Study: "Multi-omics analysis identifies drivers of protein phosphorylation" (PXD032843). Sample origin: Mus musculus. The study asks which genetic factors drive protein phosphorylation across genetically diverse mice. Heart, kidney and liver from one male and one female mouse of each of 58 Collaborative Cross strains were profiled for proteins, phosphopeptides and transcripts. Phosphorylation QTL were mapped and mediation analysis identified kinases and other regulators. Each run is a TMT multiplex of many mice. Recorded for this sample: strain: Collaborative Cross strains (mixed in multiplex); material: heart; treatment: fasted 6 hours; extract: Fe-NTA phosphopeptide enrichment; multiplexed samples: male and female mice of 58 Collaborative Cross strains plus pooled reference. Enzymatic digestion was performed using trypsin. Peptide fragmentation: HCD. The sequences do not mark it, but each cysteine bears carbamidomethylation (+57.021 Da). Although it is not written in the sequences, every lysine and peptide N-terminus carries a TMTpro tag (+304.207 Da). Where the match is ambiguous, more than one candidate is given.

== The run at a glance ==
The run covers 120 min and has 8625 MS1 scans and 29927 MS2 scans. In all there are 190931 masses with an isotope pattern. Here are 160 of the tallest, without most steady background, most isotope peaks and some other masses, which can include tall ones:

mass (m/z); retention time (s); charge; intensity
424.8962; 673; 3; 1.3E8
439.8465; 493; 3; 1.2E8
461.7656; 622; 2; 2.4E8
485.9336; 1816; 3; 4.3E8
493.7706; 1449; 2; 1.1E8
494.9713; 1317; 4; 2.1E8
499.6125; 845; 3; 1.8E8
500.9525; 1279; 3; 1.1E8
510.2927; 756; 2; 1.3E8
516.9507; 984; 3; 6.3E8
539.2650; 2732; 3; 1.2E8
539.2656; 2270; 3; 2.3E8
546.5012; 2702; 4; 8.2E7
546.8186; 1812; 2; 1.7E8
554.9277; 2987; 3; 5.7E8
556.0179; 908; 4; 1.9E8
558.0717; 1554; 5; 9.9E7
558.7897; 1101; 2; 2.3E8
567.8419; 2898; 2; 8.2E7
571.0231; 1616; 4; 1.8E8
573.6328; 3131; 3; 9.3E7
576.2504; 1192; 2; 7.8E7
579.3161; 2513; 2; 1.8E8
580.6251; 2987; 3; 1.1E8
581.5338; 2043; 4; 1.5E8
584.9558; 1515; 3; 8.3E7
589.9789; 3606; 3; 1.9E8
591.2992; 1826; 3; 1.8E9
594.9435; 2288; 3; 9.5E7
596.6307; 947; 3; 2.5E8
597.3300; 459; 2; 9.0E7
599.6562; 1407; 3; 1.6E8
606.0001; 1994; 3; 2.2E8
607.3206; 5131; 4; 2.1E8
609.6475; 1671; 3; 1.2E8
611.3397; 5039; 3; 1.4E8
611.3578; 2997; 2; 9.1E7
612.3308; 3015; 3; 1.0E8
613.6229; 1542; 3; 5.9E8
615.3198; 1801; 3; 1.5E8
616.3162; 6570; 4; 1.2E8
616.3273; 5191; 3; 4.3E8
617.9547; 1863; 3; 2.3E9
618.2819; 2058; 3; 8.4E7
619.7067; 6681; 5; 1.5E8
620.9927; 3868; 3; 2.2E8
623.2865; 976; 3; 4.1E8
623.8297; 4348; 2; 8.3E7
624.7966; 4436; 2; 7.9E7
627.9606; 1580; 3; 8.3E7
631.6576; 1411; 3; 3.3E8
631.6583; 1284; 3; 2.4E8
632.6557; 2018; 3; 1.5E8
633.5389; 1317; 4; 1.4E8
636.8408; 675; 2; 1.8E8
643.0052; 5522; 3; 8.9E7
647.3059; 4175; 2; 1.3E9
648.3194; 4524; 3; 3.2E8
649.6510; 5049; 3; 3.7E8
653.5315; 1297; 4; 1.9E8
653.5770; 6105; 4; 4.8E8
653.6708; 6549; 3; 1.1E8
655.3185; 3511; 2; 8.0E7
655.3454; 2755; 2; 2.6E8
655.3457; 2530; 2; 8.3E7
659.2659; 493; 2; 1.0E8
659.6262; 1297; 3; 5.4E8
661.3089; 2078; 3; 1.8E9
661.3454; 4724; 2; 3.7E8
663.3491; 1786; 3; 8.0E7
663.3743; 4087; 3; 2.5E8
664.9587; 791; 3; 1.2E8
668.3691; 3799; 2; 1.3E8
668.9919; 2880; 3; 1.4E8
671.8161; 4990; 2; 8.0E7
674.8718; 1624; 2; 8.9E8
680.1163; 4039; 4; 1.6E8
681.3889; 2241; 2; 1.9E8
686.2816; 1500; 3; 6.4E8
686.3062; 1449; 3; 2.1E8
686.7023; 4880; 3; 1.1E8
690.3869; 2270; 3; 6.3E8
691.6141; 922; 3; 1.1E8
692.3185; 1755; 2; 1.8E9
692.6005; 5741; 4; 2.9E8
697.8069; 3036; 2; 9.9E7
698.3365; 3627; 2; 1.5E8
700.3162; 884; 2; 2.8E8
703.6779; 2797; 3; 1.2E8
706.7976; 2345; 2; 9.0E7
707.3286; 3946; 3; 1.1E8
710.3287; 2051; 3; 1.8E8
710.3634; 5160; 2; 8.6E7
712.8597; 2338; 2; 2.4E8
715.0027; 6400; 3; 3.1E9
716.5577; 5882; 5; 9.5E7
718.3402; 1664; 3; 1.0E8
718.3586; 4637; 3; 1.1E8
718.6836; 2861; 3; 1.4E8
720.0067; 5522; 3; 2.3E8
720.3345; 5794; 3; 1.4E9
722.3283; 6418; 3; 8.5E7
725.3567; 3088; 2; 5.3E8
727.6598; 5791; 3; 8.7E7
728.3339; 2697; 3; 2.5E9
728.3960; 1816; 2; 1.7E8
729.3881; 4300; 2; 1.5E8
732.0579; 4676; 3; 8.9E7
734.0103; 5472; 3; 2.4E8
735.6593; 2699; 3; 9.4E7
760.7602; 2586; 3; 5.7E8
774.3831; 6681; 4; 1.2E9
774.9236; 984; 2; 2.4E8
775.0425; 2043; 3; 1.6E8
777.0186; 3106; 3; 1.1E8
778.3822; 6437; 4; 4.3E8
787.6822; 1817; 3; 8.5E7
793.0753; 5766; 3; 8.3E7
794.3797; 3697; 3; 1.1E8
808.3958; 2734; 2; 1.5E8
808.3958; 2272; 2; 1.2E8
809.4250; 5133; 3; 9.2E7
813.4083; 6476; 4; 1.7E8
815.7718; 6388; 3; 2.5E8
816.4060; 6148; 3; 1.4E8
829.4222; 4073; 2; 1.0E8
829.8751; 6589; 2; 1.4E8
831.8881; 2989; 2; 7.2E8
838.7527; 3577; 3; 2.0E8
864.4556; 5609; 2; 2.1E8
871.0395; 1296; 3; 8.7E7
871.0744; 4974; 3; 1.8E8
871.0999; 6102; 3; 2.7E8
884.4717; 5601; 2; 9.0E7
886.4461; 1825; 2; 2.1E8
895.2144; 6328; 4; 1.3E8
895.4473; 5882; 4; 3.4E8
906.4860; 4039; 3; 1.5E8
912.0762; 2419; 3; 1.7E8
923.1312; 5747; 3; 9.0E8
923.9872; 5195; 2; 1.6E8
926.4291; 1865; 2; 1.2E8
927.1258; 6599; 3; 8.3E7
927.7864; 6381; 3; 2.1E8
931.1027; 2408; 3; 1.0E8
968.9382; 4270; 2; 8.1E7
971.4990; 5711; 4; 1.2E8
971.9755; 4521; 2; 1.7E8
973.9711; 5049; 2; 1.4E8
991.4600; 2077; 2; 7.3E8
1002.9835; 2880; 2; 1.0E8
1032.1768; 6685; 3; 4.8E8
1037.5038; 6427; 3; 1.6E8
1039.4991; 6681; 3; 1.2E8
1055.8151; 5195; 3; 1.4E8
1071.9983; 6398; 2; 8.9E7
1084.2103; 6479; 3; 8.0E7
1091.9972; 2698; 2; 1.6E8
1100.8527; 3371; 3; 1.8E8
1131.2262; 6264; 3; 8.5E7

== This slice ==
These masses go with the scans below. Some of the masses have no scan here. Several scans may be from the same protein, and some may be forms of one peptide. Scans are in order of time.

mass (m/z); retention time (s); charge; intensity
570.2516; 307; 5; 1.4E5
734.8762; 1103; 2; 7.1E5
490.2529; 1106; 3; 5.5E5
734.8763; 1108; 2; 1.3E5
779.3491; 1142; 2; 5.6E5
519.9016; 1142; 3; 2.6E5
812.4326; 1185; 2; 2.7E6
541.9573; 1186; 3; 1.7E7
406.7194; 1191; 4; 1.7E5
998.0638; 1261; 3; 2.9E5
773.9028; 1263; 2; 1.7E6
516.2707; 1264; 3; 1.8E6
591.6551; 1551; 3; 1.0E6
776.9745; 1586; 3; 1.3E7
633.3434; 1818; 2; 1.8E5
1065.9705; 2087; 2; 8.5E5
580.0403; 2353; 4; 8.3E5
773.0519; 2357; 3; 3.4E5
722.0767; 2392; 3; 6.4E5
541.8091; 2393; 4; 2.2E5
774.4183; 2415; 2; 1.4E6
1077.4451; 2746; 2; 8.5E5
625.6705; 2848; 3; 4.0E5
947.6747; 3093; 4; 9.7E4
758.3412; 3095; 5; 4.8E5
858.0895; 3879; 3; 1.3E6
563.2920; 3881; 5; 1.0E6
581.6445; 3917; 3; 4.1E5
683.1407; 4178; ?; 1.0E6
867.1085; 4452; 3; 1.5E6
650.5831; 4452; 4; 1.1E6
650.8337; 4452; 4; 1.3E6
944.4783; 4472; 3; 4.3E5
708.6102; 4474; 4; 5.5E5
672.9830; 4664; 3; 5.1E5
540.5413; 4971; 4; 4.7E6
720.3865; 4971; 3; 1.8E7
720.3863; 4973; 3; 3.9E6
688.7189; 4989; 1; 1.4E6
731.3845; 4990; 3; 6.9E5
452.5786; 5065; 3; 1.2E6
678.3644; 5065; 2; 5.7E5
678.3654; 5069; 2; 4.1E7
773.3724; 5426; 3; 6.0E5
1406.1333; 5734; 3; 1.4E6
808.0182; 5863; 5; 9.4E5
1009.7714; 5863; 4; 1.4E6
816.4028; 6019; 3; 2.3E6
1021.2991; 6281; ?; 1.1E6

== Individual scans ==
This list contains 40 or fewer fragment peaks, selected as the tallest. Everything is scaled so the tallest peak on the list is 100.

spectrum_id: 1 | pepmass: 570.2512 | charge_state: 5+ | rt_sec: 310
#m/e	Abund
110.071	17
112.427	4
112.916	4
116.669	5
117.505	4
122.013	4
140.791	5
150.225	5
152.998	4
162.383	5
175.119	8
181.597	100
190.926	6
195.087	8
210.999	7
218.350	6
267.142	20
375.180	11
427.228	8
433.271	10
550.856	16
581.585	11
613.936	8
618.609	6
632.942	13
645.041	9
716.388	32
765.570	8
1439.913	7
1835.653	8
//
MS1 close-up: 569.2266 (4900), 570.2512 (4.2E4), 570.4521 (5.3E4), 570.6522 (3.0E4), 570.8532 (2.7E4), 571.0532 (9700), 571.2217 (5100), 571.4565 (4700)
Peptide call: GAPADHGPEGSGGERHS[+79.9663]DTDSDRR
Conf.: possible
Not ruled out: GAPADHGPEGS[+79.9663]GGERHSDTDSDRR (possible)
Protein: Translocation protein SEC62 (Sec62, Q8BU14)
Annotated peaks for the first candidate: [(175.119, "y1"), (267.142, "y4++"), (375.180, "y6++"), (433.271, "b2"), (716.388, "b5"), (427.228, "b6++"), (110.071, "imm H")]

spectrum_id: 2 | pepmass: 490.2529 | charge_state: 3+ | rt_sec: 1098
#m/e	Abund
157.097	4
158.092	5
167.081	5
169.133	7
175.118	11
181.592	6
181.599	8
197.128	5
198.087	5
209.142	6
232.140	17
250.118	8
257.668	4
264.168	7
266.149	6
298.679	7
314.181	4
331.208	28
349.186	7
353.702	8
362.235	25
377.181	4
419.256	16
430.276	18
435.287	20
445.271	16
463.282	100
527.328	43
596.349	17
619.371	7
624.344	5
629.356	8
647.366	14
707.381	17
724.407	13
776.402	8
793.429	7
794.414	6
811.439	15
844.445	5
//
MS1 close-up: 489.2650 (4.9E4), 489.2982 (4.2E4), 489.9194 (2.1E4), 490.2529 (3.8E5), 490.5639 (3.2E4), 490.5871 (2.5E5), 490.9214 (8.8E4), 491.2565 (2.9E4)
Peptide call: GTPSQS[+79.9663]PVVGR
Conf.: confident
Protein: Arf-GAP domain and FG repeat-containing protein 1 (Agfg1, Q8K2K6)
Annotated peaks: [(175.118, "y1"), (232.140, "y2"), (331.208, "y3"), (430.276, "y4"), (527.328, "y5"), (264.168, "y5++"), (362.235, "b1"), (463.282, "b2"), (647.366, "b4"), (158.092, "y1-NH3"), (314.181, "y3-NH3"), (596.349, "y6-H3PO4"), (298.679, "y6-H3PO4++"), (724.407, "y7-H3PO4"), (811.439, "y8-H3PO4"), (445.271, "b2-H2O"), (629.356, "b4-H2O"), (844.445, "b6-H3PO4"), (435.287, "a2"), (619.371, "a4"), (157.097, "internal VG"), (169.133, "internal PV-CO"), (197.128, "internal PV")]

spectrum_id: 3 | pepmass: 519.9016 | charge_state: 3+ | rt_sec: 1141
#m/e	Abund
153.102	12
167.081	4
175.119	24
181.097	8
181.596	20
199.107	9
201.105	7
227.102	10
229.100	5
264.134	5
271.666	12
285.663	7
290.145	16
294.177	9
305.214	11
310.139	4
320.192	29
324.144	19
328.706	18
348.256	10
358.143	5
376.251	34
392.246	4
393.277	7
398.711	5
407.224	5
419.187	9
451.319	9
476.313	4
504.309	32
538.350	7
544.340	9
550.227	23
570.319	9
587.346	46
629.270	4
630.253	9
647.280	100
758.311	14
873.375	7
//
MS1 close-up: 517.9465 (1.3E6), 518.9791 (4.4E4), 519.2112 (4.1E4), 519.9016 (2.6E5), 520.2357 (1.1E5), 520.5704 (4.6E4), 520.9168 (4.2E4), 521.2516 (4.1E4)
Peptide call: AQT[+79.9663]PEPMEDR
Conf.: confident
Protein: Coiled-coil domain-containing protein 9B (Ccdc9b, A3KGF9)
Annotated peaks: [(175.119, "y1"), (290.145, "y2"), (419.187, "y3"), (550.227, "y4"), (647.280, "y5"), (324.144, "y5++"), (873.375, "y7"), (376.251, "b1"), (504.309, "b2"), (629.270, "y5-H2O"), (630.253, "y5-NH3"), (758.311, "y6-H2O"), (587.346, "b3-H3PO4"), (348.256, "a1"), (476.313, "a2"), (199.107, "internal PE-CO"), (201.105, "internal PM-CO"), (227.102, "internal PE"), (229.100, "internal PM"), (358.143, "internal EPM"), (305.214, "whole tag")]

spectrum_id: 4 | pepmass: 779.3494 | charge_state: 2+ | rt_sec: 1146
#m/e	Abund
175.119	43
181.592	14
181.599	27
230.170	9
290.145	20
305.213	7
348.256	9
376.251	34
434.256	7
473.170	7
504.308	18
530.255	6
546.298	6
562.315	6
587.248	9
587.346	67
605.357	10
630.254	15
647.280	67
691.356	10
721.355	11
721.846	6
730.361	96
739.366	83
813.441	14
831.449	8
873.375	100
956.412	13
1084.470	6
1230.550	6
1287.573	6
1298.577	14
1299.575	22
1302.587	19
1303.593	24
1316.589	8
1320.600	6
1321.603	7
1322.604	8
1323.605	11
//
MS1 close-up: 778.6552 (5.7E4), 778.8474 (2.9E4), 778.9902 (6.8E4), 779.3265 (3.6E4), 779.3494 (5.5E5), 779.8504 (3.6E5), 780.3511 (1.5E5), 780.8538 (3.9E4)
Same neutral mass as scan 3, in a different charge state and at about the same time. Recurring here: scan 3's b1, b2, y1, y2, y5 and y7.
Peptide call: AQT[+79.9663]PEPMEDR
Conf.: confident
Protein: Coiled-coil domain-containing protein 9B (Ccdc9b, A3KGF9)
Annotated peaks: [(175.119, "y1"), (290.145, "y2"), (647.280, "y5"), (873.375, "y7"), (376.251, "b1"), (504.308, "b2"), (630.254, "y5-NH3"), (956.412, "y8-H3PO4"), (1084.470, "y9-H3PO4"), (587.346, "b3-H3PO4"), (813.441, "b5-H3PO4"), (348.256, "a1"), (730.361, "parent-H3PO4++"), (473.170, "internal PMED"), (305.213, "whole tag")]

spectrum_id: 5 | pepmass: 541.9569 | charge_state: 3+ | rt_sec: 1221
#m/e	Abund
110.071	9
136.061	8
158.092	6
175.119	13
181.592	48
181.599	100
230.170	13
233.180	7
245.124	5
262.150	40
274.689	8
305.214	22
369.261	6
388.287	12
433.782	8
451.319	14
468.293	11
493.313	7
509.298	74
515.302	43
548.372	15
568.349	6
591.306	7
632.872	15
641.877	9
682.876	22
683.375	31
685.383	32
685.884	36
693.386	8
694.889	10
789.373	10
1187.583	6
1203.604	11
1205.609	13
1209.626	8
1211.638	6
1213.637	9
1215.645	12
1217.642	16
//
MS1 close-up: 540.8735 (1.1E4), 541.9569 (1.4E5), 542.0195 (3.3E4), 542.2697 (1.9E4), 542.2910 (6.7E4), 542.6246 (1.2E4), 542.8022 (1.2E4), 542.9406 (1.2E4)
Peptide call: KES[+79.9663]LSESR
Conf.: probable
Protein: Kv channel-interacting protein 2 (Kcnip2, Q3YAB3)
Annotated peaks: [(175.119, "y1"), (262.150, "y2"), (591.306, "y5"), (369.261, "b1++"), (433.782, "b2++"), (158.092, "y1-NH3"), (245.124, "y2-NH3"), (789.373, "y7-H3PO4"), (468.293, "b3-H3PO4++"), (568.349, "b5-H3PO4++"), (632.872, "b6-H3PO4++"), (509.298, "parent-H3PO4+++"), (305.214, "whole tag")]

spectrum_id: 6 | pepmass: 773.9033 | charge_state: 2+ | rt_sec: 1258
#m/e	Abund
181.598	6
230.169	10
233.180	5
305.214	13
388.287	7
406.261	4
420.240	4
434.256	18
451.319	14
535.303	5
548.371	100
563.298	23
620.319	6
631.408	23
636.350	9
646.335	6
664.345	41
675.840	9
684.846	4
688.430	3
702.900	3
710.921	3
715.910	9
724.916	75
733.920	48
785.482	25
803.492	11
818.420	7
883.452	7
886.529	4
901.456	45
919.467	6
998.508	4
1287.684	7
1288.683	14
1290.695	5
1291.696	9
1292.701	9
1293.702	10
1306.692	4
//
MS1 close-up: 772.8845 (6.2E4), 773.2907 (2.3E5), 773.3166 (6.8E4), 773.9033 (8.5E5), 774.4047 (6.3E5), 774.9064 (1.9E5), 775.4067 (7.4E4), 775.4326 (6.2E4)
Peptide call: EETPGT[+79.9663]PK
Conf.: confident
Protein: Translocation protein SEC62 (Sec62, Q8BU14)
Annotated peaks: [(451.319, "y1"), (548.371, "y2"), (883.452, "y5"), (434.256, "b1"), (563.298, "b2"), (664.345, "b3"), (818.420, "b5"), (631.408, "y3-H3PO4"), (688.430, "y4-H3PO4"), (785.482, "y5-H3PO4"), (886.529, "y6-H3PO4"), (646.335, "b3-H2O"), (901.456, "b6-H3PO4"), (998.508, "b7-H3PO4"), (406.261, "a1"), (535.303, "a2"), (636.350, "a3"), (724.916, "parent-H3PO4++"), (305.214, "whole tag")]

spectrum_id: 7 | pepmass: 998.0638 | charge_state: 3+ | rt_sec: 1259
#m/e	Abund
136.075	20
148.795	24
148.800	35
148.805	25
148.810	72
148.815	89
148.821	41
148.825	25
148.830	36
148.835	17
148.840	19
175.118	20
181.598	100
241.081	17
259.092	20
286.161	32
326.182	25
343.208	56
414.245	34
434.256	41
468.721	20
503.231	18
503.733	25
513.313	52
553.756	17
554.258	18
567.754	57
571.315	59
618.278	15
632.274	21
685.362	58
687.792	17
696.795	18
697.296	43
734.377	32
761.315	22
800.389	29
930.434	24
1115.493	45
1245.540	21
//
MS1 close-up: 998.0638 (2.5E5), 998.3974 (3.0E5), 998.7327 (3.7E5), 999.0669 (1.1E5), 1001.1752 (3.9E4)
Peptide call: EHYSDS[+79.9663]EEEEEEGEEDGDVAPAR
Conf.: probable
Not ruled out: EHYS[+79.9663]DSEEEEEEGEEDGDVAPAR (unlikely)
Protein: Inner nuclear membrane protein Man1 (Lemd3, Q9WU40)
Annotated peaks for the first candidate: [(175.118, "y1"), (343.208, "y3"), (414.245, "y4"), (513.313, "y5"), (685.362, "y7"), (800.389, "y8"), (1115.493, "y11"), (434.256, "b1"), (571.315, "b2"), (286.161, "b2++"), (734.377, "b3"), (468.721, "b5++"), (326.182, "y3-NH3"), (503.231, "b6-H3PO4++"), (567.754, "b7-H3PO4++"), (632.274, "b8-H3PO4++"), (696.795, "b9-H3PO4++"), (761.315, "b10-H3PO4++"), (241.081, "internal EE-H2O"), (259.092, "internal EE"), (136.075, "imm Y")]

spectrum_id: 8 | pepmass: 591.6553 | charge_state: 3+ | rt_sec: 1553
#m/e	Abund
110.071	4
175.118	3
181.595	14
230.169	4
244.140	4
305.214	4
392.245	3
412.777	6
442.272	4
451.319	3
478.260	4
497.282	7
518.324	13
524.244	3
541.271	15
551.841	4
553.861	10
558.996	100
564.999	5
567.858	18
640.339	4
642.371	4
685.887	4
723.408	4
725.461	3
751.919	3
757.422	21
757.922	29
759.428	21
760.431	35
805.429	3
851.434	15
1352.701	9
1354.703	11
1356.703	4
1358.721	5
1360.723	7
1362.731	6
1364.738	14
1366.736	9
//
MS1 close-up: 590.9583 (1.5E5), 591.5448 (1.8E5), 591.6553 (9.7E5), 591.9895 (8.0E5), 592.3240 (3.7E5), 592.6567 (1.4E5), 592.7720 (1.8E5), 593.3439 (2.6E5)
Peptide call: SKPNVPAES[+79.9663]R
Conf.: confident
Protein: Serine/arginine-rich splicing factor 4 (Srsf4, Q8VE97)
Annotated peaks: [(175.118, "y1"), (392.245, "b1"), (412.777, "b2++"), (518.324, "b4++"), (567.858, "b5++"), (244.140, "y2-H3PO4"), (541.271, "y5-H3PO4"), (640.339, "y6-H3PO4"), (851.434, "y8-H3PO4"), (642.371, "y9-H3PO4++"), (558.996, "parent-H3PO4+++"), (305.214, "whole tag")]

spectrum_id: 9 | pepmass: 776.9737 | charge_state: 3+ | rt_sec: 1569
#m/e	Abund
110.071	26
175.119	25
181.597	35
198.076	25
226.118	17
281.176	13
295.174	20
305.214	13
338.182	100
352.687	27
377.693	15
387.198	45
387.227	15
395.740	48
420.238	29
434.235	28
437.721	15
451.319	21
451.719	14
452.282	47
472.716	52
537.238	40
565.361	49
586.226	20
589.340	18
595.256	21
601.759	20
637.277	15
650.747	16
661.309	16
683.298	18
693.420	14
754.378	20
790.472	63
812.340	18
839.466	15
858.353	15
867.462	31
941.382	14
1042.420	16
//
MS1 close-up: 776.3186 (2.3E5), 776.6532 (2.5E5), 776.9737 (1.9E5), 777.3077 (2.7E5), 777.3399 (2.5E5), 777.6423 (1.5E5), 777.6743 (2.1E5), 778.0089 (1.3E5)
Peptide call: FHDS[+79.9663]EGDDTEETEDYR
Conf.: confident
Protein: Bcl-2-associated transcription factor 1 (Bclaf1, Q8K019)
Annotated peaks: [(175.119, "y1"), (338.182, "y2"), (683.298, "y5"), (812.340, "y6"), (941.382, "y7"), (1042.420, "y8"), (452.282, "b1"), (589.340, "b2"), (295.174, "b2++"), (352.687, "b3++"), (387.198, "b4-H3PO4++"), (451.719, "b5-H3PO4++"), (595.256, "b8-H3PO4++"), (110.071, "imm H"), (305.214, "whole tag")]

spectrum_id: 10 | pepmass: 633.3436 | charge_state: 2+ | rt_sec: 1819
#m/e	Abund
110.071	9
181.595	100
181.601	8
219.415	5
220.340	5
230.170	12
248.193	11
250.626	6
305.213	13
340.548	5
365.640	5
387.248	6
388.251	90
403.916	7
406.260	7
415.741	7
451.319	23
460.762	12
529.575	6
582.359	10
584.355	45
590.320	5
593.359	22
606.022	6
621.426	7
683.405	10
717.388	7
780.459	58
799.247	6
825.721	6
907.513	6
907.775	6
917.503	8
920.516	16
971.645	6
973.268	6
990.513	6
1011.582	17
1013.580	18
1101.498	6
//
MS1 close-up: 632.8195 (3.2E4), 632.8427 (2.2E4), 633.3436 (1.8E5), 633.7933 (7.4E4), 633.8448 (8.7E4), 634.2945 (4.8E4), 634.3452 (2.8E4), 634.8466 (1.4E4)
Peptide call: not identified

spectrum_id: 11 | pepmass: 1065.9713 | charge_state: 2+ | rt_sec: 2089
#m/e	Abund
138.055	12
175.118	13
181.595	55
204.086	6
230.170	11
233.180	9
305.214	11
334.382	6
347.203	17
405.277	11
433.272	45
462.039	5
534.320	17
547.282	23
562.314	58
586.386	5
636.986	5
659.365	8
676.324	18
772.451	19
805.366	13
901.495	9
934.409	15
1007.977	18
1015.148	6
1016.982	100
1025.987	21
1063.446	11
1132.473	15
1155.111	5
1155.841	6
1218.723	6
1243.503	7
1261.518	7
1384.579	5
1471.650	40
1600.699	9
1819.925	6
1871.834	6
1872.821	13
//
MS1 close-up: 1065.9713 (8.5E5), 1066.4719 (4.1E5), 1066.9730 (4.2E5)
Peptide call: QEPIES[+79.9663]EEEEAEATR
Conf.: confident
Protein: Histone deacetylase 4 (Hdac4, Q6NZM9)
Annotated peaks: [(175.118, "y1"), (347.203, "y3"), (547.282, "y5"), (676.324, "y6"), (805.366, "y7"), (934.409, "y8"), (1063.446, "y9"), (433.272, "b1"), (562.314, "b2"), (659.365, "b3"), (772.451, "b4"), (901.495, "b5"), (1132.473, "y10-H3PO4"), (1261.518, "y11-H3PO4"), (1471.650, "y13-H3PO4"), (1600.699, "y14-H3PO4"), (405.277, "a1"), (534.320, "a2"), (1016.982, "parent-H3PO4++"), (305.214, "whole tag")]

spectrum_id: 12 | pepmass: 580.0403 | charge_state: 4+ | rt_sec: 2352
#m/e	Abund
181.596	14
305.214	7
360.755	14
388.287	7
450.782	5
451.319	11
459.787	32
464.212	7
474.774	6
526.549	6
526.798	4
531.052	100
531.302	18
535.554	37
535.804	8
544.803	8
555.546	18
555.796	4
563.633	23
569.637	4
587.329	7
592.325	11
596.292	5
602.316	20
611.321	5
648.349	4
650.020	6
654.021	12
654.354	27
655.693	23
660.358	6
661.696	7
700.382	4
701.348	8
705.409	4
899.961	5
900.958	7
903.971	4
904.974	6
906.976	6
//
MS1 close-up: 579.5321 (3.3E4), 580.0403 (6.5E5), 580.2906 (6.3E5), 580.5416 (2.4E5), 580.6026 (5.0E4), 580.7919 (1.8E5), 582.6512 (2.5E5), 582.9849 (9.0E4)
Peptide call: ESALSRAS[+79.9663]DES[+79.9663]LRK
Conf.: probable
Not ruled out: ESALS[+79.9663]RASDES[+79.9663]LRK (unlikely)
Protein: Sodium-dependent phosphate transporter 2 (Slc20a2, Q80UP8)
Annotated peaks for the first candidate: [(451.319, "y1"), (360.755, "y3++"), (592.325, "b3"), (705.409, "b4"), (474.774, "b6++"), (459.787, "y5-H3PO4++"), (544.803, "b8-H3PO4++"), (602.316, "b9-H3PO4++"), (555.546, "parent-H3PO4++++"), (305.214, "whole tag"), (555.796, "parent-H3PO4++++ iso1")]

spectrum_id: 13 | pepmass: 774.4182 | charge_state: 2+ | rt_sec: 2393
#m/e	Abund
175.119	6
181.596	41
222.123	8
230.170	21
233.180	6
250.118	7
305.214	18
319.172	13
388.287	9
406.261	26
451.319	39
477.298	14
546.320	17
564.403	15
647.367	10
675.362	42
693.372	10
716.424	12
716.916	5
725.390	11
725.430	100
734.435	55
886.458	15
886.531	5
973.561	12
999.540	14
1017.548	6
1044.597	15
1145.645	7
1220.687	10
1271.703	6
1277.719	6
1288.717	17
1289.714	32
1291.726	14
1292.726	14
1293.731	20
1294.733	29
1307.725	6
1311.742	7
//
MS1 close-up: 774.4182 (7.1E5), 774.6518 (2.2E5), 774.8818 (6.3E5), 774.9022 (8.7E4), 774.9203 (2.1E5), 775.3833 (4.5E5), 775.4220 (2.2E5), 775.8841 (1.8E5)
Peptide call: TAS[+79.9663]EPNLK
Conf.: confident
Protein: Histone deacetylase 4 (Hdac4, Q6NZM9) (or a close relative)
Annotated peaks: [(451.319, "y1"), (564.403, "y2"), (406.261, "b1"), (477.298, "b2"), (886.531, "y5-H2O"), (973.561, "y6-H3PO4"), (1044.597, "y7-H3PO4"), (546.320, "b3-H3PO4"), (675.362, "b4-H3PO4"), (886.458, "b6-H3PO4"), (999.540, "b7-H3PO4"), (725.430, "parent-H3PO4++"), (305.214, "whole tag")]

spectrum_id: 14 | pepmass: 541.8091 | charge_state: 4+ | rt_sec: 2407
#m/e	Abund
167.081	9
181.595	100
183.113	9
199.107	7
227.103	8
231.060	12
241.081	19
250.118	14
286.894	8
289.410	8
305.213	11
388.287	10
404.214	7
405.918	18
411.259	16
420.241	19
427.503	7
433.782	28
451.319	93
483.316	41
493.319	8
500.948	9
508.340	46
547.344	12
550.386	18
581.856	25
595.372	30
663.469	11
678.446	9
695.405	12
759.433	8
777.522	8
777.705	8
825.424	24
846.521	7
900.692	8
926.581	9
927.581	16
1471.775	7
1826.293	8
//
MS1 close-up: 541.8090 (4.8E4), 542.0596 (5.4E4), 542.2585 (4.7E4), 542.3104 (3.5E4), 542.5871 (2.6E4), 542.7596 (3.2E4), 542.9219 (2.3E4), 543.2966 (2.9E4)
Peptide call: KEVQS[+79.9663]PEQVK
Conf.: confident
Protein: Bcl-2-associated transcription factor 1 (Bclaf1, Q8K019)
Annotated peaks: [(451.319, "y1"), (550.386, "y2"), (678.446, "y3"), (433.782, "b2++"), (483.316, "b3++"), (547.344, "b4++"), (581.856, "b5-H3PO4++"), (305.213, "whole tag")]

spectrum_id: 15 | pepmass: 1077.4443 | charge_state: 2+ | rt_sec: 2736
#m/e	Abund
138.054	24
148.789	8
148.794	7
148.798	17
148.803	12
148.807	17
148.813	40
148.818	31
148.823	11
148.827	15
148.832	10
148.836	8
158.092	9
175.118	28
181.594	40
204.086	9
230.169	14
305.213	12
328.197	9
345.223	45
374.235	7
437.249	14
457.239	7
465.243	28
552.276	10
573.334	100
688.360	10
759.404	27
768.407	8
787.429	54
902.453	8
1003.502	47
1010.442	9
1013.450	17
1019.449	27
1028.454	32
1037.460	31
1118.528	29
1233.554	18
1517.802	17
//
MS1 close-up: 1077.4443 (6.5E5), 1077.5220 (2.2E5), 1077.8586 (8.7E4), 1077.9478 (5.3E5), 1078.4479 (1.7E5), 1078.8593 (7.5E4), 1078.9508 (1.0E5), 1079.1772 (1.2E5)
Peptide call: CSSS[+79.9663]DDDTDVDVEGLR
Conf.: possible
Not ruled out: CSS[+79.9663]SDDDTDVDVEGLR (possible)
Protein: Pre-B-cell leukemia transcription factor-interacting protein 1 (Pbxip1, Q3TVI8)
Annotated peaks for the first candidate: [(175.118, "y1"), (345.223, "y3"), (573.334, "y5"), (688.360, "y6"), (787.429, "y7"), (902.453, "y8"), (1003.502, "y9"), (1118.528, "y10"), (1233.554, "y11"), (465.243, "b1"), (552.276, "b2"), (158.092, "y1-NH3"), (328.197, "y3-NH3"), (457.239, "y4-NH3"), (437.249, "a1"), (1028.454, "parent-H3PO4++"), (305.213, "whole tag")]

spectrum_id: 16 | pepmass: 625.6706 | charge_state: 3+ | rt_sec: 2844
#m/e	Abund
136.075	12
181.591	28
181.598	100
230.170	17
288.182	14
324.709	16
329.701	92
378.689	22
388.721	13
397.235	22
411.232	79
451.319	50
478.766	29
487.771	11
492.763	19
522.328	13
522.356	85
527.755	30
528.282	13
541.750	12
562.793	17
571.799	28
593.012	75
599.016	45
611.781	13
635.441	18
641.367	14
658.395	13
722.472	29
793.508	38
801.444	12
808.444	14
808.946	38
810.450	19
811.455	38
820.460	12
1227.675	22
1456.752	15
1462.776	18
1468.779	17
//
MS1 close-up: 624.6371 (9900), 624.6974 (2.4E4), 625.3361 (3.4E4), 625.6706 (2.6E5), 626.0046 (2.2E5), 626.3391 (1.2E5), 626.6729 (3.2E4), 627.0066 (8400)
Peptide call: RNT[+79.9663]YYASIAK
Conf.: confident
Protein: Medium-chain specific acyl-CoA dehydrogenase, mitochondrial (Acadm, P45952)
Annotated peaks: [(451.319, "y1"), (522.356, "y2"), (635.441, "y3"), (722.472, "y4"), (793.508, "y5"), (288.182, "b2++"), (378.689, "b3++"), (541.750, "b5++"), (658.395, "b3-H3PO4"), (329.701, "b3-H3PO4++"), (411.232, "b4-H3PO4++"), (492.763, "b5-H3PO4++"), (528.282, "b6-H3PO4++"), (571.799, "b7-H3PO4++"), (611.781, "b7-H2O++"), (593.012, "parent-H3PO4+++"), (136.075, "imm Y")]

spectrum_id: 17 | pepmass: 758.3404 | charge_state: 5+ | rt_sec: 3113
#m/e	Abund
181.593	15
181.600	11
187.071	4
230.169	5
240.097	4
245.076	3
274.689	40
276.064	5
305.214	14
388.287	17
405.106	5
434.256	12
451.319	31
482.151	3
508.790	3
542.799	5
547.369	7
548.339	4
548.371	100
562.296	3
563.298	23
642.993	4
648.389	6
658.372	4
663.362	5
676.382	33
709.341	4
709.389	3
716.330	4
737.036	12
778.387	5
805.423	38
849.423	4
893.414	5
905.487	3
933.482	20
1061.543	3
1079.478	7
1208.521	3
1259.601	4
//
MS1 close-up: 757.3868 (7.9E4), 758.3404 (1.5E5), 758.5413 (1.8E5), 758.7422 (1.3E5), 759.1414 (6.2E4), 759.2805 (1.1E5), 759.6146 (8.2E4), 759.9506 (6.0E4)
Peptide call: EELEQQT[+79.9663]DGDCDEEDDDKDGEVPK
Conf.: probable
Protein: Translocation protein SEC62 (Sec62, Q8BU14)
Annotated peaks: [(451.319, "y1"), (548.371, "y2"), (274.689, "y2++"), (434.256, "b1"), (563.298, "b2"), (676.382, "b3"), (805.423, "b4"), (933.482, "b5"), (1061.543, "b6"), (658.372, "b3-H2O"), (1259.601, "b8-H3PO4"), (648.389, "a3"), (905.487, "a5"), (187.071, "internal GE"), (245.076, "internal DE"), (276.064, "internal DC"), (405.106, "internal CDE"), (663.362, "internal DDK"), (778.387, "internal DDDK"), (305.214, "whole tag")]

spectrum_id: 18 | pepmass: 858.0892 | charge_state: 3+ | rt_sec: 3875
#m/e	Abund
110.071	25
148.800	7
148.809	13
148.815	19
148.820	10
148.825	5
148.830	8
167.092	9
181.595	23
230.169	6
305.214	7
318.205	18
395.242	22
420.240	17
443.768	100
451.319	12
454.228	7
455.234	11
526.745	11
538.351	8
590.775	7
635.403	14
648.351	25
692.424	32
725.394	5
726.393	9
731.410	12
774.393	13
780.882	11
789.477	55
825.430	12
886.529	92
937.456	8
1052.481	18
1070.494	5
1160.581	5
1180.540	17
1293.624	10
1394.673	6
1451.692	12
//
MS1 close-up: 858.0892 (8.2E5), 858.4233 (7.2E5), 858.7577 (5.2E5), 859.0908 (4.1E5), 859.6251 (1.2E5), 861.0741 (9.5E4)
Peptide call: DLDGS[+79.9663]YDQLTGHPPGPSK
Conf.: confident
Protein: Kv channel-interacting protein 2 (Kcnip2, Q3YAB3)
Annotated peaks: [(451.319, "y1"), (538.351, "y2"), (635.403, "y3"), (318.205, "y3++"), (692.424, "y4"), (789.477, "y5"), (395.242, "y5++"), (886.529, "y6"), (443.768, "y6++"), (420.240, "b1"), (648.351, "b3"), (774.393, "b5-H3PO4"), (937.456, "b6-H3PO4"), (1052.481, "b7-H3PO4"), (1180.540, "b8-H3PO4"), (1293.624, "b9-H3PO4"), (1394.673, "b10-H3PO4"), (1451.692, "b11-H3PO4"), (825.430, "parent-H3PO4+++"), (110.071, "imm H"), (305.214, "whole tag")]

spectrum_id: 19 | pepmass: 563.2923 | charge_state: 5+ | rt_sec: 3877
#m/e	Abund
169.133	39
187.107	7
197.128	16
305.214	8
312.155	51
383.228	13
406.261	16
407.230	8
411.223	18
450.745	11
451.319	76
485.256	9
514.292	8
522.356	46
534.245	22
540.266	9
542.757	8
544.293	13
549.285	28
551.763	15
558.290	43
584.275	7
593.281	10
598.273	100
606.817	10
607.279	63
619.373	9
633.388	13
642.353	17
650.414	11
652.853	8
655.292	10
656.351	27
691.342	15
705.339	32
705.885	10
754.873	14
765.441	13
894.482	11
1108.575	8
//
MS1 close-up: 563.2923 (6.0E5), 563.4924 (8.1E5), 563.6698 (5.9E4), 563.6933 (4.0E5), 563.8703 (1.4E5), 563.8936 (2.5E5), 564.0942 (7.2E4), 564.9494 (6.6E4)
Peptide call: GREPS[+79.9663]SSQPVVPVDVEDQAK
Conf.: probable
Not ruled out: GREPSS[+79.9663]SQPVVPVDVEDQAK (unlikely)
Protein: Pre-B-cell leukemia transcription factor-interacting protein 1 (Pbxip1, Q3TVI8)
Annotated peaks for the first candidate: [(451.319, "y1"), (522.356, "y2"), (650.414, "y3"), (765.441, "y4"), (383.228, "y4++"), (894.482, "y5"), (1108.575, "y7"), (652.853, "y9++"), (607.279, "b8++"), (705.339, "b10++"), (754.873, "b11++"), (633.388, "y3-NH3"), (407.230, "b5-H3PO4++"), (450.745, "b6-H3PO4++"), (534.245, "b7-H2O++"), (558.290, "b8-H3PO4++"), (598.273, "b8-H2O++"), (606.817, "b9-H3PO4++"), (656.351, "b10-H3PO4++"), (705.885, "b11-H3PO4++"), (169.133, "internal PV-CO"), (197.128, "internal PV"), (312.155, "internal PVD"), (411.223, "internal VPVD"), (540.266, "internal PVDVE"), (655.292, "internal PVDVED"), (305.214, "whole tag")]

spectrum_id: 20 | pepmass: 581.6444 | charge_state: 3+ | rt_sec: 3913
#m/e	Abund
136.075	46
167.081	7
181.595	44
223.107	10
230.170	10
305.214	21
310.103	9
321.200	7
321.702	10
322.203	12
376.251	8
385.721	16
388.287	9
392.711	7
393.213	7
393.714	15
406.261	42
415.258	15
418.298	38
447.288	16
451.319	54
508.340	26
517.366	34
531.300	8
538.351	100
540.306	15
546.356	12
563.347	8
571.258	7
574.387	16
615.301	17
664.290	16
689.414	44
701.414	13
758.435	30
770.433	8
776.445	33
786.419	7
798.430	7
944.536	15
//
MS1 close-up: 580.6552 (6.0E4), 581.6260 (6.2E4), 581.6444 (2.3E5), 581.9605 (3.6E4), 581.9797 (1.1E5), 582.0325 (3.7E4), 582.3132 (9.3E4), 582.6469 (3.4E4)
Peptide call: LVGDSVS[+79.9663]YSK
Conf.: confident
Protein: Sodium-dependent phosphate transporter 2 (Slc20a2, Q80UP8)
Annotated peaks: [(451.319, "y1"), (538.351, "y2"), (701.414, "y3"), (418.298, "b1"), (517.366, "b2"), (574.387, "b3"), (689.414, "b4"), (776.445, "b5"), (770.433, "y4-H3PO4"), (385.721, "y4-H3PO4++"), (758.435, "b5-H2O"), (944.536, "b7-H3PO4"), (136.075, "imm Y"), (305.214, "whole tag")]

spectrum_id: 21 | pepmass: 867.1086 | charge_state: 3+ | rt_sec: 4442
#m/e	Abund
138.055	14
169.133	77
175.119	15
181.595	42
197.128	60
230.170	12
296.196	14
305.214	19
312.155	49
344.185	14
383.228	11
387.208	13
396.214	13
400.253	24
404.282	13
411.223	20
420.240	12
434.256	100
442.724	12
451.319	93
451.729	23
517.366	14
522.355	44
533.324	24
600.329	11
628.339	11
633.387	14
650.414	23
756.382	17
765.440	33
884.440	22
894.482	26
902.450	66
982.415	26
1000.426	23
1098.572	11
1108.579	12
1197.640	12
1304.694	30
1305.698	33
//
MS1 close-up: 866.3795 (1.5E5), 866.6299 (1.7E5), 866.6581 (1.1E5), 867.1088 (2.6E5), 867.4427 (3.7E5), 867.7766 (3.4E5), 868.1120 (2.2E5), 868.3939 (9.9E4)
Peptide call: EPS[+79.9663]SSQPVVPVDVEDQAK
Conf.: possible
Not ruled out: EPSS[+79.9663]SQPVVPVDVEDQAK (possible); EPSSS[+79.9663]QPVVPVDVEDQAK (unlikely)
Protein: Pre-B-cell leukemia transcription factor-interacting protein 1 (Pbxip1, Q3TVI8)
Annotated peaks for the first candidate: [(451.319, "y1"), (522.355, "y2"), (650.414, "y3"), (765.440, "y4"), (383.228, "y4++"), (894.482, "y5"), (1108.579, "y7"), (1304.694, "y9"), (434.256, "b1"), (1000.426, "b6"), (633.387, "y3-NH3"), (600.329, "b3-H3PO4"), (902.450, "b6-H3PO4"), (982.415, "b6-H2O"), (1098.572, "b8-H3PO4"), (1197.640, "b9-H3PO4"), (169.133, "internal PV-CO"), (197.128, "internal PV"), (296.196, "internal PVV"), (312.155, "internal PVD"), (411.223, "internal VPVD"), (305.214, "whole tag"), (1305.698, "y9 iso1")]

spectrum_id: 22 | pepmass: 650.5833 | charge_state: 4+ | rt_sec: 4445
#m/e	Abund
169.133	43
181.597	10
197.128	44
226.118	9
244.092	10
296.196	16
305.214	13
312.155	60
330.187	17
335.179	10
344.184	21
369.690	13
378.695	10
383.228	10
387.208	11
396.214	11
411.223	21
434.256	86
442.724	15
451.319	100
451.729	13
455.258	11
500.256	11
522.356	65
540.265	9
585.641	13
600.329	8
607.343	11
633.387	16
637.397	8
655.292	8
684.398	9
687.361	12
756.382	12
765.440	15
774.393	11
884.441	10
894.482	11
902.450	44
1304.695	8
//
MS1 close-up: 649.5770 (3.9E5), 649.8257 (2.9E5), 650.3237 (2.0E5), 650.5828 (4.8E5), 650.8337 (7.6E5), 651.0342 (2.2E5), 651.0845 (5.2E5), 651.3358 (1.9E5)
Compared with scan 19, this peptide measures about 213.12 Da lighter. Recurring here: that scan's y1, y2, y4, y4++ and y5.
Peptide call: EPS[+79.9663]SSQPVVPVDVEDQAK
Conf.: possible
Not ruled out: EPSS[+79.9663]SQPVVPVDVEDQAK (unlikely); EPSSS[+79.9663]QPVVPVDVEDQAK (unlikely)
Protein: Pre-B-cell leukemia transcription factor-interacting protein 1 (Pbxip1, Q3TVI8)
Annotated peaks for the first candidate: [(451.319, "y1"), (522.356, "y2"), (765.440, "y4"), (383.228, "y4++"), (894.482, "y5"), (1304.695, "y9"), (434.256, "b1"), (633.387, "y3-NH3"), (600.329, "b3-H3PO4"), (687.361, "b4-H3PO4"), (774.393, "b5-H3PO4"), (902.450, "b6-H3PO4"), (169.133, "internal PV-CO"), (197.128, "internal PV"), (226.118, "internal QP"), (244.092, "internal DQ"), (296.196, "internal PVV"), (312.155, "internal PVD"), (411.223, "internal VPVD"), (540.265, "internal PVDVE"), (607.343, "internal PVVPVD"), (655.292, "internal PVDVED"), (305.214, "whole tag")]

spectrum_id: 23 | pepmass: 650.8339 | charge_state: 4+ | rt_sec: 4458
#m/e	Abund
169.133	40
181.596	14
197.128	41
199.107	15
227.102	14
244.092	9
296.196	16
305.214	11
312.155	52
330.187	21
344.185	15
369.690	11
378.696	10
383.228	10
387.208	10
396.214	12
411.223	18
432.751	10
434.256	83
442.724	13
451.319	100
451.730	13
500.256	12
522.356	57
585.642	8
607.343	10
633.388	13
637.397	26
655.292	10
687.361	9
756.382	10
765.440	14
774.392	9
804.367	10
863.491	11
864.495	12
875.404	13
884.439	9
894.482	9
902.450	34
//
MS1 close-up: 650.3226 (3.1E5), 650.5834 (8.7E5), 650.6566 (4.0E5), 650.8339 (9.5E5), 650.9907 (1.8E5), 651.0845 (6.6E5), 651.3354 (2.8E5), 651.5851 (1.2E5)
Peptide call: EPS[+79.9663]SSQPVVPVDVEDQAK selected as M+1
Conf.: possible
Not ruled out: EPSS[+79.9663]SQPVVPVDVEDQAK selected as M+1 (unlikely); EPSSS[+79.9663]QPVVPVDVEDQAK selected as M+1 (unlikely)
Protein: Pre-B-cell leukemia transcription factor-interacting protein 1 (Pbxip1, Q3TVI8)
Annotated peaks for the first candidate: [(451.319, "y1"), (522.356, "y2"), (765.440, "y4"), (383.228, "y4++"), (894.482, "y5"), (434.256, "b1"), (633.388, "y3-NH3"), (687.361, "b4-H3PO4"), (774.392, "b5-H3PO4"), (902.450, "b6-H3PO4"), (169.133, "internal PV-CO"), (197.128, "internal PV"), (244.092, "internal DQ"), (296.196, "internal PVV"), (312.155, "internal PVD"), (411.223, "internal VPVD"), (607.343, "internal PVVPVD"), (655.292, "internal PVDVED"), (305.214, "whole tag")]

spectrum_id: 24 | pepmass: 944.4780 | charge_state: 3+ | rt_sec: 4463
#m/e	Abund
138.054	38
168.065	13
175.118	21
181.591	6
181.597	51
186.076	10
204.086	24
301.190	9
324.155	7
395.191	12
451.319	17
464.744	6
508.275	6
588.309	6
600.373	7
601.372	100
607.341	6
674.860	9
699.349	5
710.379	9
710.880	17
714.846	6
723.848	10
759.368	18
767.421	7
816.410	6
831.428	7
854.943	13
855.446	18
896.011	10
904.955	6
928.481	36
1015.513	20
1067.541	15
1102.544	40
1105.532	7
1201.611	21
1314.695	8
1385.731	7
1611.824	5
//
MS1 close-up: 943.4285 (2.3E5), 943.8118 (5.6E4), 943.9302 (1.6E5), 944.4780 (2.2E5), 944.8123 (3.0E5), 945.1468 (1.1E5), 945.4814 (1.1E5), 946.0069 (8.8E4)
Peptide call: RGT[+79.9663]PPETPPEALVSSPGSVVQADR
Conf.: confident
Protein: AP-4 complex accessory subunit RUSC1 (Rusc1, Q8BG26)
Annotated peaks: [(175.118, "y1"), (588.309, "y5"), (831.428, "y8"), (928.481, "y9"), (464.744, "y9++"), (1015.513, "y10"), (1102.544, "y11"), (1201.611, "y12"), (1314.695, "y13"), (1385.731, "y14"), (1611.824, "y16"), (854.943, "y17++"), (699.349, "b3"), (723.848, "b10++"), (759.368, "b11++"), (601.372, "b3-H3PO4"), (301.190, "b3-H3PO4++"), (1105.532, "b7-H2O"), (674.860, "b10-H3PO4++"), (714.846, "b10-H2O++"), (710.379, "b11-H3PO4++"), (324.155, "internal PPE"), (395.191, "internal PPEA"), (508.275, "internal PPEAL"), (607.341, "internal PPEALV"), (855.446, "y17++ iso1")]

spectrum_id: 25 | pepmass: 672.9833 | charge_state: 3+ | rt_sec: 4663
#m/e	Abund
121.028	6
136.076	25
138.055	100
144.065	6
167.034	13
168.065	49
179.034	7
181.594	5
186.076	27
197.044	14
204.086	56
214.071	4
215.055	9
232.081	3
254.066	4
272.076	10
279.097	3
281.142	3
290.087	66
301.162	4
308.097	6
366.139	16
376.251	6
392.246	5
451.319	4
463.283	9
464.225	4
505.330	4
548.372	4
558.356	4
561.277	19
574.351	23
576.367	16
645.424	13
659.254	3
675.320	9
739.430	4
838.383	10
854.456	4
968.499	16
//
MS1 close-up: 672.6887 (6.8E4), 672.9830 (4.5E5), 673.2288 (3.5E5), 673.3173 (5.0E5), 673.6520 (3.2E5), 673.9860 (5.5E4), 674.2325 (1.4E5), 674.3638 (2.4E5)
Peptide call: unassigned

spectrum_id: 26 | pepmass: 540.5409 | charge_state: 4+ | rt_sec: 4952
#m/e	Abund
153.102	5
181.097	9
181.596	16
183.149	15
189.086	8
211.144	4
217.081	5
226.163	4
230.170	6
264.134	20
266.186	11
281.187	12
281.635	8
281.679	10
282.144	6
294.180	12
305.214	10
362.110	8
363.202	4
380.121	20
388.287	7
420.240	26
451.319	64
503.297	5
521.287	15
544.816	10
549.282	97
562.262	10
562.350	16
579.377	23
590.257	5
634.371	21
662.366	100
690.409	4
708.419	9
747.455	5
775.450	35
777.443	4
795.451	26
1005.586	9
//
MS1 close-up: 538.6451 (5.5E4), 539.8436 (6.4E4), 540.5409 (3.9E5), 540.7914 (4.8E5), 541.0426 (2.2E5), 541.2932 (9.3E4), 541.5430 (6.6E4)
Peptide call: DEILPTT[+79.9663]PISEQK
Conf.: probable
Protein: Small ribosomal subunit protein uS3 (Rps3, P62908)
Annotated peaks: [(451.319, "y1"), (226.163, "y1++"), (579.377, "y2"), (708.419, "y3"), (795.451, "y4"), (1005.586, "y6"), (503.297, "y6++"), (420.240, "b1"), (549.282, "b2"), (662.366, "b3"), (775.450, "b4"), (562.350, "y2-NH3"), (281.679, "y2-NH3++"), (690.409, "y3-H2O"), (777.443, "y4-H2O"), (544.816, "y7-H3PO4++"), (521.287, "a2"), (634.371, "a3"), (747.455, "a4"), (183.149, "internal LP-CO"), (189.086, "internal SE-CO"), (211.144, "internal LP"), (217.081, "internal SE"), (362.110, "internal PTT[+79.9663]-H2O"), (380.121, "internal PTT[+79.9663]"), (590.257, "internal PTT[+79.9663]PI"), (305.214, "whole tag")]

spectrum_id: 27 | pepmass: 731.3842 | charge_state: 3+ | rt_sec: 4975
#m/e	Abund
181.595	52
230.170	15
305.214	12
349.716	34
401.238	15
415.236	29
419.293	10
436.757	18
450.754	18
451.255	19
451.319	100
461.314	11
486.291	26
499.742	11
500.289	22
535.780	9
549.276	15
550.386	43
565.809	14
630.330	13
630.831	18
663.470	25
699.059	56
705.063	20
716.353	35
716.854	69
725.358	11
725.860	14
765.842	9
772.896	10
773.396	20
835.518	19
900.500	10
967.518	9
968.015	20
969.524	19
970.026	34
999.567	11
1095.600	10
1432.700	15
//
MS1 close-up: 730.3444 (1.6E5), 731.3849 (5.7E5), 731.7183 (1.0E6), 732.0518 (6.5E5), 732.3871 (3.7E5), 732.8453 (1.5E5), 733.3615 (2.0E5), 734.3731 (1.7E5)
Peptide call: RPAS[+79.9663]MAVMEGDLVK
Conf.: confident
Protein: Rho GTPase-activating protein 17 (Arhgap17, Q3UIA2)
Annotated peaks: [(451.319, "y1"), (550.386, "y2"), (663.470, "y3"), (835.518, "y5"), (1095.600, "y7"), (461.314, "b1"), (499.742, "b6++"), (549.276, "b7++"), (349.716, "b4-H3PO4++"), (415.236, "b5-H3PO4++"), (900.500, "b6-H3PO4"), (450.754, "b6-H3PO4++"), (999.567, "b7-H3PO4"), (500.289, "b7-H3PO4++"), (565.809, "b8-H3PO4++"), (630.330, "b9-H3PO4++"), (716.353, "b11-H3PO4++"), (772.896, "b12-H3PO4++"), (305.214, "whole tag"), (451.255, "b6-H3PO4++ iso1"), (630.831, "b9-H3PO4++ iso1")]

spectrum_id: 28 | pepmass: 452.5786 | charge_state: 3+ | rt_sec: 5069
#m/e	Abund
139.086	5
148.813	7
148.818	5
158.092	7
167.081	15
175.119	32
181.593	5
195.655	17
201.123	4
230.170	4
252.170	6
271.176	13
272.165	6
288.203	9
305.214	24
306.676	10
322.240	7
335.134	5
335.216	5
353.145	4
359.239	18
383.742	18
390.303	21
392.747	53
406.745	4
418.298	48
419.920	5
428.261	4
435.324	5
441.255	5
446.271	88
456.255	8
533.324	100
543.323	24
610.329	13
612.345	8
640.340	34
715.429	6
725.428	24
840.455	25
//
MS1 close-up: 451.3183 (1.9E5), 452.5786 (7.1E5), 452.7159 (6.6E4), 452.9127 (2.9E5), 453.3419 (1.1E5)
Peptide call: IDIS[+79.9663]PSALR
Conf.: confident
Protein: Bcl-2-associated transcription factor 1 (Bclaf1, Q8K019)
Annotated peaks: [(175.119, "y1"), (288.203, "y2"), (359.239, "y3"), (446.271, "y4"), (543.323, "y5"), (272.165, "y5++"), (418.298, "b1"), (533.324, "b2"), (158.092, "y1-NH3"), (271.176, "y2-NH3"), (428.261, "y4-H2O"), (612.345, "y6-H3PO4"), (306.676, "y6-H3PO4++"), (725.428, "y7-H3PO4"), (840.455, "y8-H3PO4"), (715.429, "b4-H3PO4"), (390.303, "a1"), (419.920, "parent-H3PO4+++"), (305.214, "whole tag")]

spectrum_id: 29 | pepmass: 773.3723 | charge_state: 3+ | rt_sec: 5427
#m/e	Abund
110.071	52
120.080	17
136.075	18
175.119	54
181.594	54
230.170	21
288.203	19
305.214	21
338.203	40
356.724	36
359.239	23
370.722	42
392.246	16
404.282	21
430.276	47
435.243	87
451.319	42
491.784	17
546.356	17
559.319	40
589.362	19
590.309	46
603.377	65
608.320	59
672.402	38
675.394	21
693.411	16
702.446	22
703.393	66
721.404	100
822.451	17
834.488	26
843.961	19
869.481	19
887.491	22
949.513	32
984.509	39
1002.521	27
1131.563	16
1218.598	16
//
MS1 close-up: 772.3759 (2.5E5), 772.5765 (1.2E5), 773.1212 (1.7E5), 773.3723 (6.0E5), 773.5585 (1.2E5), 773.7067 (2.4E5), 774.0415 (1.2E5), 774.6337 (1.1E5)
Peptide call: SESLIDAS[+79.9663]EDSQLEAAIR
Conf.: confident
Protein: UBX domain-containing protein 7 (Ubxn7, Q6P5G6)
Annotated peaks: [(175.119, "y1"), (288.203, "y2"), (359.239, "y3"), (430.276, "y4"), (559.319, "y5"), (672.402, "y6"), (887.491, "y8"), (1002.521, "y9"), (1131.563, "y10"), (392.246, "b1"), (608.320, "b3"), (721.404, "b4"), (834.488, "b5"), (949.513, "b6"), (869.481, "y8-H2O"), (435.243, "y8-H2O++"), (984.509, "y9-H2O"), (590.309, "b3-H2O"), (703.393, "b4-H2O"), (693.411, "a4"), (305.214, "whole tag")]

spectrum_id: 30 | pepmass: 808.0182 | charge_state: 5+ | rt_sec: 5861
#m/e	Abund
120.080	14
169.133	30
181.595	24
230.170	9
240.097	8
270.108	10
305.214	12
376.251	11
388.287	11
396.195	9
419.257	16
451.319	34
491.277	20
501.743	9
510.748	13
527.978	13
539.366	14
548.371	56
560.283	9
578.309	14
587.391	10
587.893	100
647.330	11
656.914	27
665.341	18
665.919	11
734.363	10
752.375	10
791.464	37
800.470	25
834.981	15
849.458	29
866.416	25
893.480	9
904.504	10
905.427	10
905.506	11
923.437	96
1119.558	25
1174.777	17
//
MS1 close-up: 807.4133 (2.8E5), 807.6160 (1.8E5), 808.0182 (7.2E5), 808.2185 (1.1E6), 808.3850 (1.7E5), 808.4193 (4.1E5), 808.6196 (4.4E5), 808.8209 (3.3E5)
Peptide call: ADSSSGGGPVFSSTGILEQGLSPGDSS[+79.9663]PPKPK
Conf.: likely
Not ruled out: ADSSSGGGPVFSSTGILEQGLSPGDS[+79.9663]SPPKPK (unlikely)
Protein: Rho GTPase-activating protein 17 (Arhgap17, Q3UIA2)
Annotated peaks for the first candidate: [(451.319, "y1"), (548.371, "y2"), (539.366, "y4++"), (1174.777, "y5"), (587.893, "y5++"), (849.458, "y10++"), (376.251, "b1"), (491.277, "b2"), (578.309, "b3"), (665.341, "b4"), (752.375, "b5"), (866.416, "b7"), (923.437, "b8"), (1119.558, "b10"), (665.919, "y7-H3PO4++"), (800.470, "y10-H3PO4++"), (647.330, "b4-H2O"), (734.363, "b5-H2O"), (905.427, "b8-H2O"), (270.108, "internal PGD"), (120.080, "imm F"), (305.214, "whole tag")]

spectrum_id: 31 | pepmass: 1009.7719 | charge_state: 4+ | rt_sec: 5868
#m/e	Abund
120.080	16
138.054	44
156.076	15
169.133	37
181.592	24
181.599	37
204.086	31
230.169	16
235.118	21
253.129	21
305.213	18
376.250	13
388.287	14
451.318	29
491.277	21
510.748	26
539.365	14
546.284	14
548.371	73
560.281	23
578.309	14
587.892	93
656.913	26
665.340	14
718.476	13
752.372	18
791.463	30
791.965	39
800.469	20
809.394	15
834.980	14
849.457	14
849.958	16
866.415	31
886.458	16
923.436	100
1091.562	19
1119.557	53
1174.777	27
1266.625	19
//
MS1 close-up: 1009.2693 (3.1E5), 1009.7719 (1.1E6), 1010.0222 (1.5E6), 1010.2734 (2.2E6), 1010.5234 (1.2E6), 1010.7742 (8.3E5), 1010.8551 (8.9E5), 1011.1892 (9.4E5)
Peptide call: ADSSSGGGPVFSSTGILEQGLSPGDSS[+79.9663]PPKPK
Conf.: likely
Not ruled out: ADSSSGGGPVFSSTGILEQGLSPGDS[+79.9663]SPPKPK (unlikely)
Protein: Rho GTPase-activating protein 17 (Arhgap17, Q3UIA2)
Annotated peaks for the first candidate: [(451.318, "y1"), (548.371, "y2"), (539.365, "y4++"), (1174.777, "y5"), (587.892, "y5++"), (849.457, "y10++"), (376.250, "b1"), (491.277, "b2"), (578.309, "b3"), (665.340, "b4"), (752.372, "b5"), (809.394, "b6"), (866.415, "b7"), (923.436, "b8"), (1119.557, "b10"), (1266.625, "b11"), (800.469, "y10-H3PO4++"), (1091.562, "a10"), (120.080, "imm F"), (305.213, "whole tag"), (849.958, "y10++ iso1")]

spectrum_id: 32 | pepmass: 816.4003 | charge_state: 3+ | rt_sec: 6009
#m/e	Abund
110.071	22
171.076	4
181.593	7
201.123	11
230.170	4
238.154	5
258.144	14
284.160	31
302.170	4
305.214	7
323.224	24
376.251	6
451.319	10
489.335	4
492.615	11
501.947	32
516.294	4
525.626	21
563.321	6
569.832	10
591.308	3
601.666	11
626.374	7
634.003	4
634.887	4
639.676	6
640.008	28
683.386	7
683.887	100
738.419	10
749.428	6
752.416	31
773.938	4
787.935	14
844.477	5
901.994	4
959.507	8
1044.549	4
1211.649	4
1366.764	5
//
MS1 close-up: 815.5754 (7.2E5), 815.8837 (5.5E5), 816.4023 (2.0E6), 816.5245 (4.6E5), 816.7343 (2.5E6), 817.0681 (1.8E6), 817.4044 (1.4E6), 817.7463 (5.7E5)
Peptide call: unidentified

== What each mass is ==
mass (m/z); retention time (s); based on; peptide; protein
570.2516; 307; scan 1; GAPADHGPEGSGGERHS[+79.9663]DTDSDRR (site uncertain); Sec62
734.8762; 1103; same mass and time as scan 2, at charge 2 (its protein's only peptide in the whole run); GTPSQS[+79.9663]PVVGR; Agfg1 (rests on one peptide)
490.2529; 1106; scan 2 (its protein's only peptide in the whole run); GTPSQS[+79.9663]PVVGR; Agfg1 (rests on one peptide)
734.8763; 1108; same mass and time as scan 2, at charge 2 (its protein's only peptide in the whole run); GTPSQS[+79.9663]PVVGR; Agfg1 (rests on one peptide)
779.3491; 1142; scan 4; AQT[+79.9663]PEPMEDR; Ccdc9b
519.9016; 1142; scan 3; AQT[+79.9663]PEPMEDR; Ccdc9b
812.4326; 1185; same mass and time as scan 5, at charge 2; KES[+79.9663]LSESR; Kcnip2
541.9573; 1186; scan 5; KES[+79.9663]LSESR; Kcnip2
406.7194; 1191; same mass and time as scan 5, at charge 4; KES[+79.9663]LSESR; Kcnip2
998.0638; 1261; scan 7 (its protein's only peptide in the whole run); EHYSDS[+79.9663]EEEEEEGEEDGDVAPAR (site uncertain); Lemd3 (rests on one peptide)
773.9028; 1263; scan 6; EETPGT[+79.9663]PK; Sec62
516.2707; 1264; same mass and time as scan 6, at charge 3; EETPGT[+79.9663]PK; Sec62
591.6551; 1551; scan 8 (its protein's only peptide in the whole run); SKPNVPAES[+79.9663]R; Srsf4 (rests on one peptide)
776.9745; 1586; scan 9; FHDS[+79.9663]EGDDTEETEDYR; Bclaf1
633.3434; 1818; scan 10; unknown; -
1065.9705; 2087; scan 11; QEPIES[+79.9663]EEEEAEATR; Hdac4
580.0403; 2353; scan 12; ESALSRAS[+79.9663]DES[+79.9663]LRK (site uncertain); Slc20a2
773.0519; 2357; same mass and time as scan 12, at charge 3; ESALSRAS[+79.9663]DES[+79.9663]LRK (site uncertain); Slc20a2
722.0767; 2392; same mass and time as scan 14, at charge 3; KEVQS[+79.9663]PEQVK; Bclaf1
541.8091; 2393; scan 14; KEVQS[+79.9663]PEQVK; Bclaf1
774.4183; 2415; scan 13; TAS[+79.9663]EPNLK; Hdac4 (or a close relative)
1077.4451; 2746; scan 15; CSSS[+79.9663]DDDTDVDVEGLR (site uncertain); Pbxip1
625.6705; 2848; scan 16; RNT[+79.9663]YYASIAK; Acadm
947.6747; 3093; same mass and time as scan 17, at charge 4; EELEQQT[+79.9663]DGDCDEEDDDKDGEVPK; Sec62
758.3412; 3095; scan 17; EELEQQT[+79.9663]DGDCDEEDDDKDGEVPK; Sec62
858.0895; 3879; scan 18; DLDGS[+79.9663]YDQLTGHPPGPSK; Kcnip2
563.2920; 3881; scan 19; GREPS[+79.9663]SSQPVVPVDVEDQAK (site uncertain); Pbxip1
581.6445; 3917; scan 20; LVGDSVS[+79.9663]YSK; Slc20a2
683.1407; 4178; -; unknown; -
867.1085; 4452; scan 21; EPS[+79.9663]SSQPVVPVDVEDQAK (site uncertain); Pbxip1
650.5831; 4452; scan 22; EPS[+79.9663]SSQPVVPVDVEDQAK (site uncertain); Pbxip1
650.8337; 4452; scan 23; EPS[+79.9663]SSQPVVPVDVEDQAK selected as M+1 (site uncertain); Pbxip1
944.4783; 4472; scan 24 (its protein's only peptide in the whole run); RGT[+79.9663]PPETPPEALVSSPGSVVQADR; Rusc1 (rests on one peptide)
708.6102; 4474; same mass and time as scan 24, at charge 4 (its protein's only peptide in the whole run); RGT[+79.9663]PPETPPEALVSSPGSVVQADR; Rusc1 (rests on one peptide)
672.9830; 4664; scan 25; unknown; -
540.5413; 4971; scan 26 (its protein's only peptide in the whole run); DEILPTT[+79.9663]PISEQK; Rps3 (rests on one peptide)
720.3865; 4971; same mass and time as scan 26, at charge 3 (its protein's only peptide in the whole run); DEILPTT[+79.9663]PISEQK; Rps3 (rests on one peptide)
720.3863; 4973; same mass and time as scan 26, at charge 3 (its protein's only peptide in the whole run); DEILPTT[+79.9663]PISEQK; Rps3 (rests on one peptide)
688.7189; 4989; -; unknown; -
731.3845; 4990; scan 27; RPAS[+79.9663]MAVMEGDLVK; Arhgap17
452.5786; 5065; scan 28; IDIS[+79.9663]PSALR; Bclaf1
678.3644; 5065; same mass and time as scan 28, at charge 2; IDIS[+79.9663]PSALR; Bclaf1
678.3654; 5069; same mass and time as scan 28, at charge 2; IDIS[+79.9663]PSALR; Bclaf1
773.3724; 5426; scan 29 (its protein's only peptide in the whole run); SESLIDAS[+79.9663]EDSQLEAAIR; Ubxn7 (rests on one peptide)
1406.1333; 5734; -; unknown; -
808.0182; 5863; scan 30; ADSSSGGGPVFSSTGILEQGLSPGDSS[+79.9663]PPKPK (site uncertain); Arhgap17
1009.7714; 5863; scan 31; ADSSSGGGPVFSSTGILEQGLSPGDSS[+79.9663]PPKPK (site uncertain); Arhgap17
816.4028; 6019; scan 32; unknown; -
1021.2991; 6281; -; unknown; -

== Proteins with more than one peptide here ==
- Scans 1, 6 and 17: 3 peptides of Translocation protein SEC62 (Sec62, Q8BU14). These scans cover residues 153-160, 325-348 and 369-392 of its 398 residues.
- Scans 5 and 18: 2 peptides of Kv channel-interacting protein 2 (Kcnip2, Q3YAB3). These scans cover residues 7-32 of its 270 residues.
- Scans 9, 14 and 28: 3 peptides of Bcl-2-associated transcription factor 1 (Bclaf1, Q8K019). These scans cover residues 392-407, 490-499 and 653-661 of its 919 residues.
- Scans 11 and 13: 2 peptides of Histone deacetylase 4 (Hdac4, Q6NZM9). These scans cover residues 243-250 and 557-571 of its 1076 residues. 1 of the peptides could also come from a close relative.
- Scans 12 and 20: 2 peptides of Sodium-dependent phosphate transporter 2 (Slc20a2, Q80UP8). These scans cover residues 249-262 and 417-426 of its 656 residues.
- Scans 15, 19, 21, 22 and 23: 3 peptides of Pre-B-cell leukemia transcription factor-interacting protein 1 (Pbxip1, Q3TVI8). These scans cover residues 141-156 and 160-179 of its 727 residues.
- Scans 27, 30 and 31: 2 peptides of Rho GTPase-activating protein 17 (Arhgap17, Q3UIA2). These scans cover residues 481-494 and 549-580 of its 846 residues.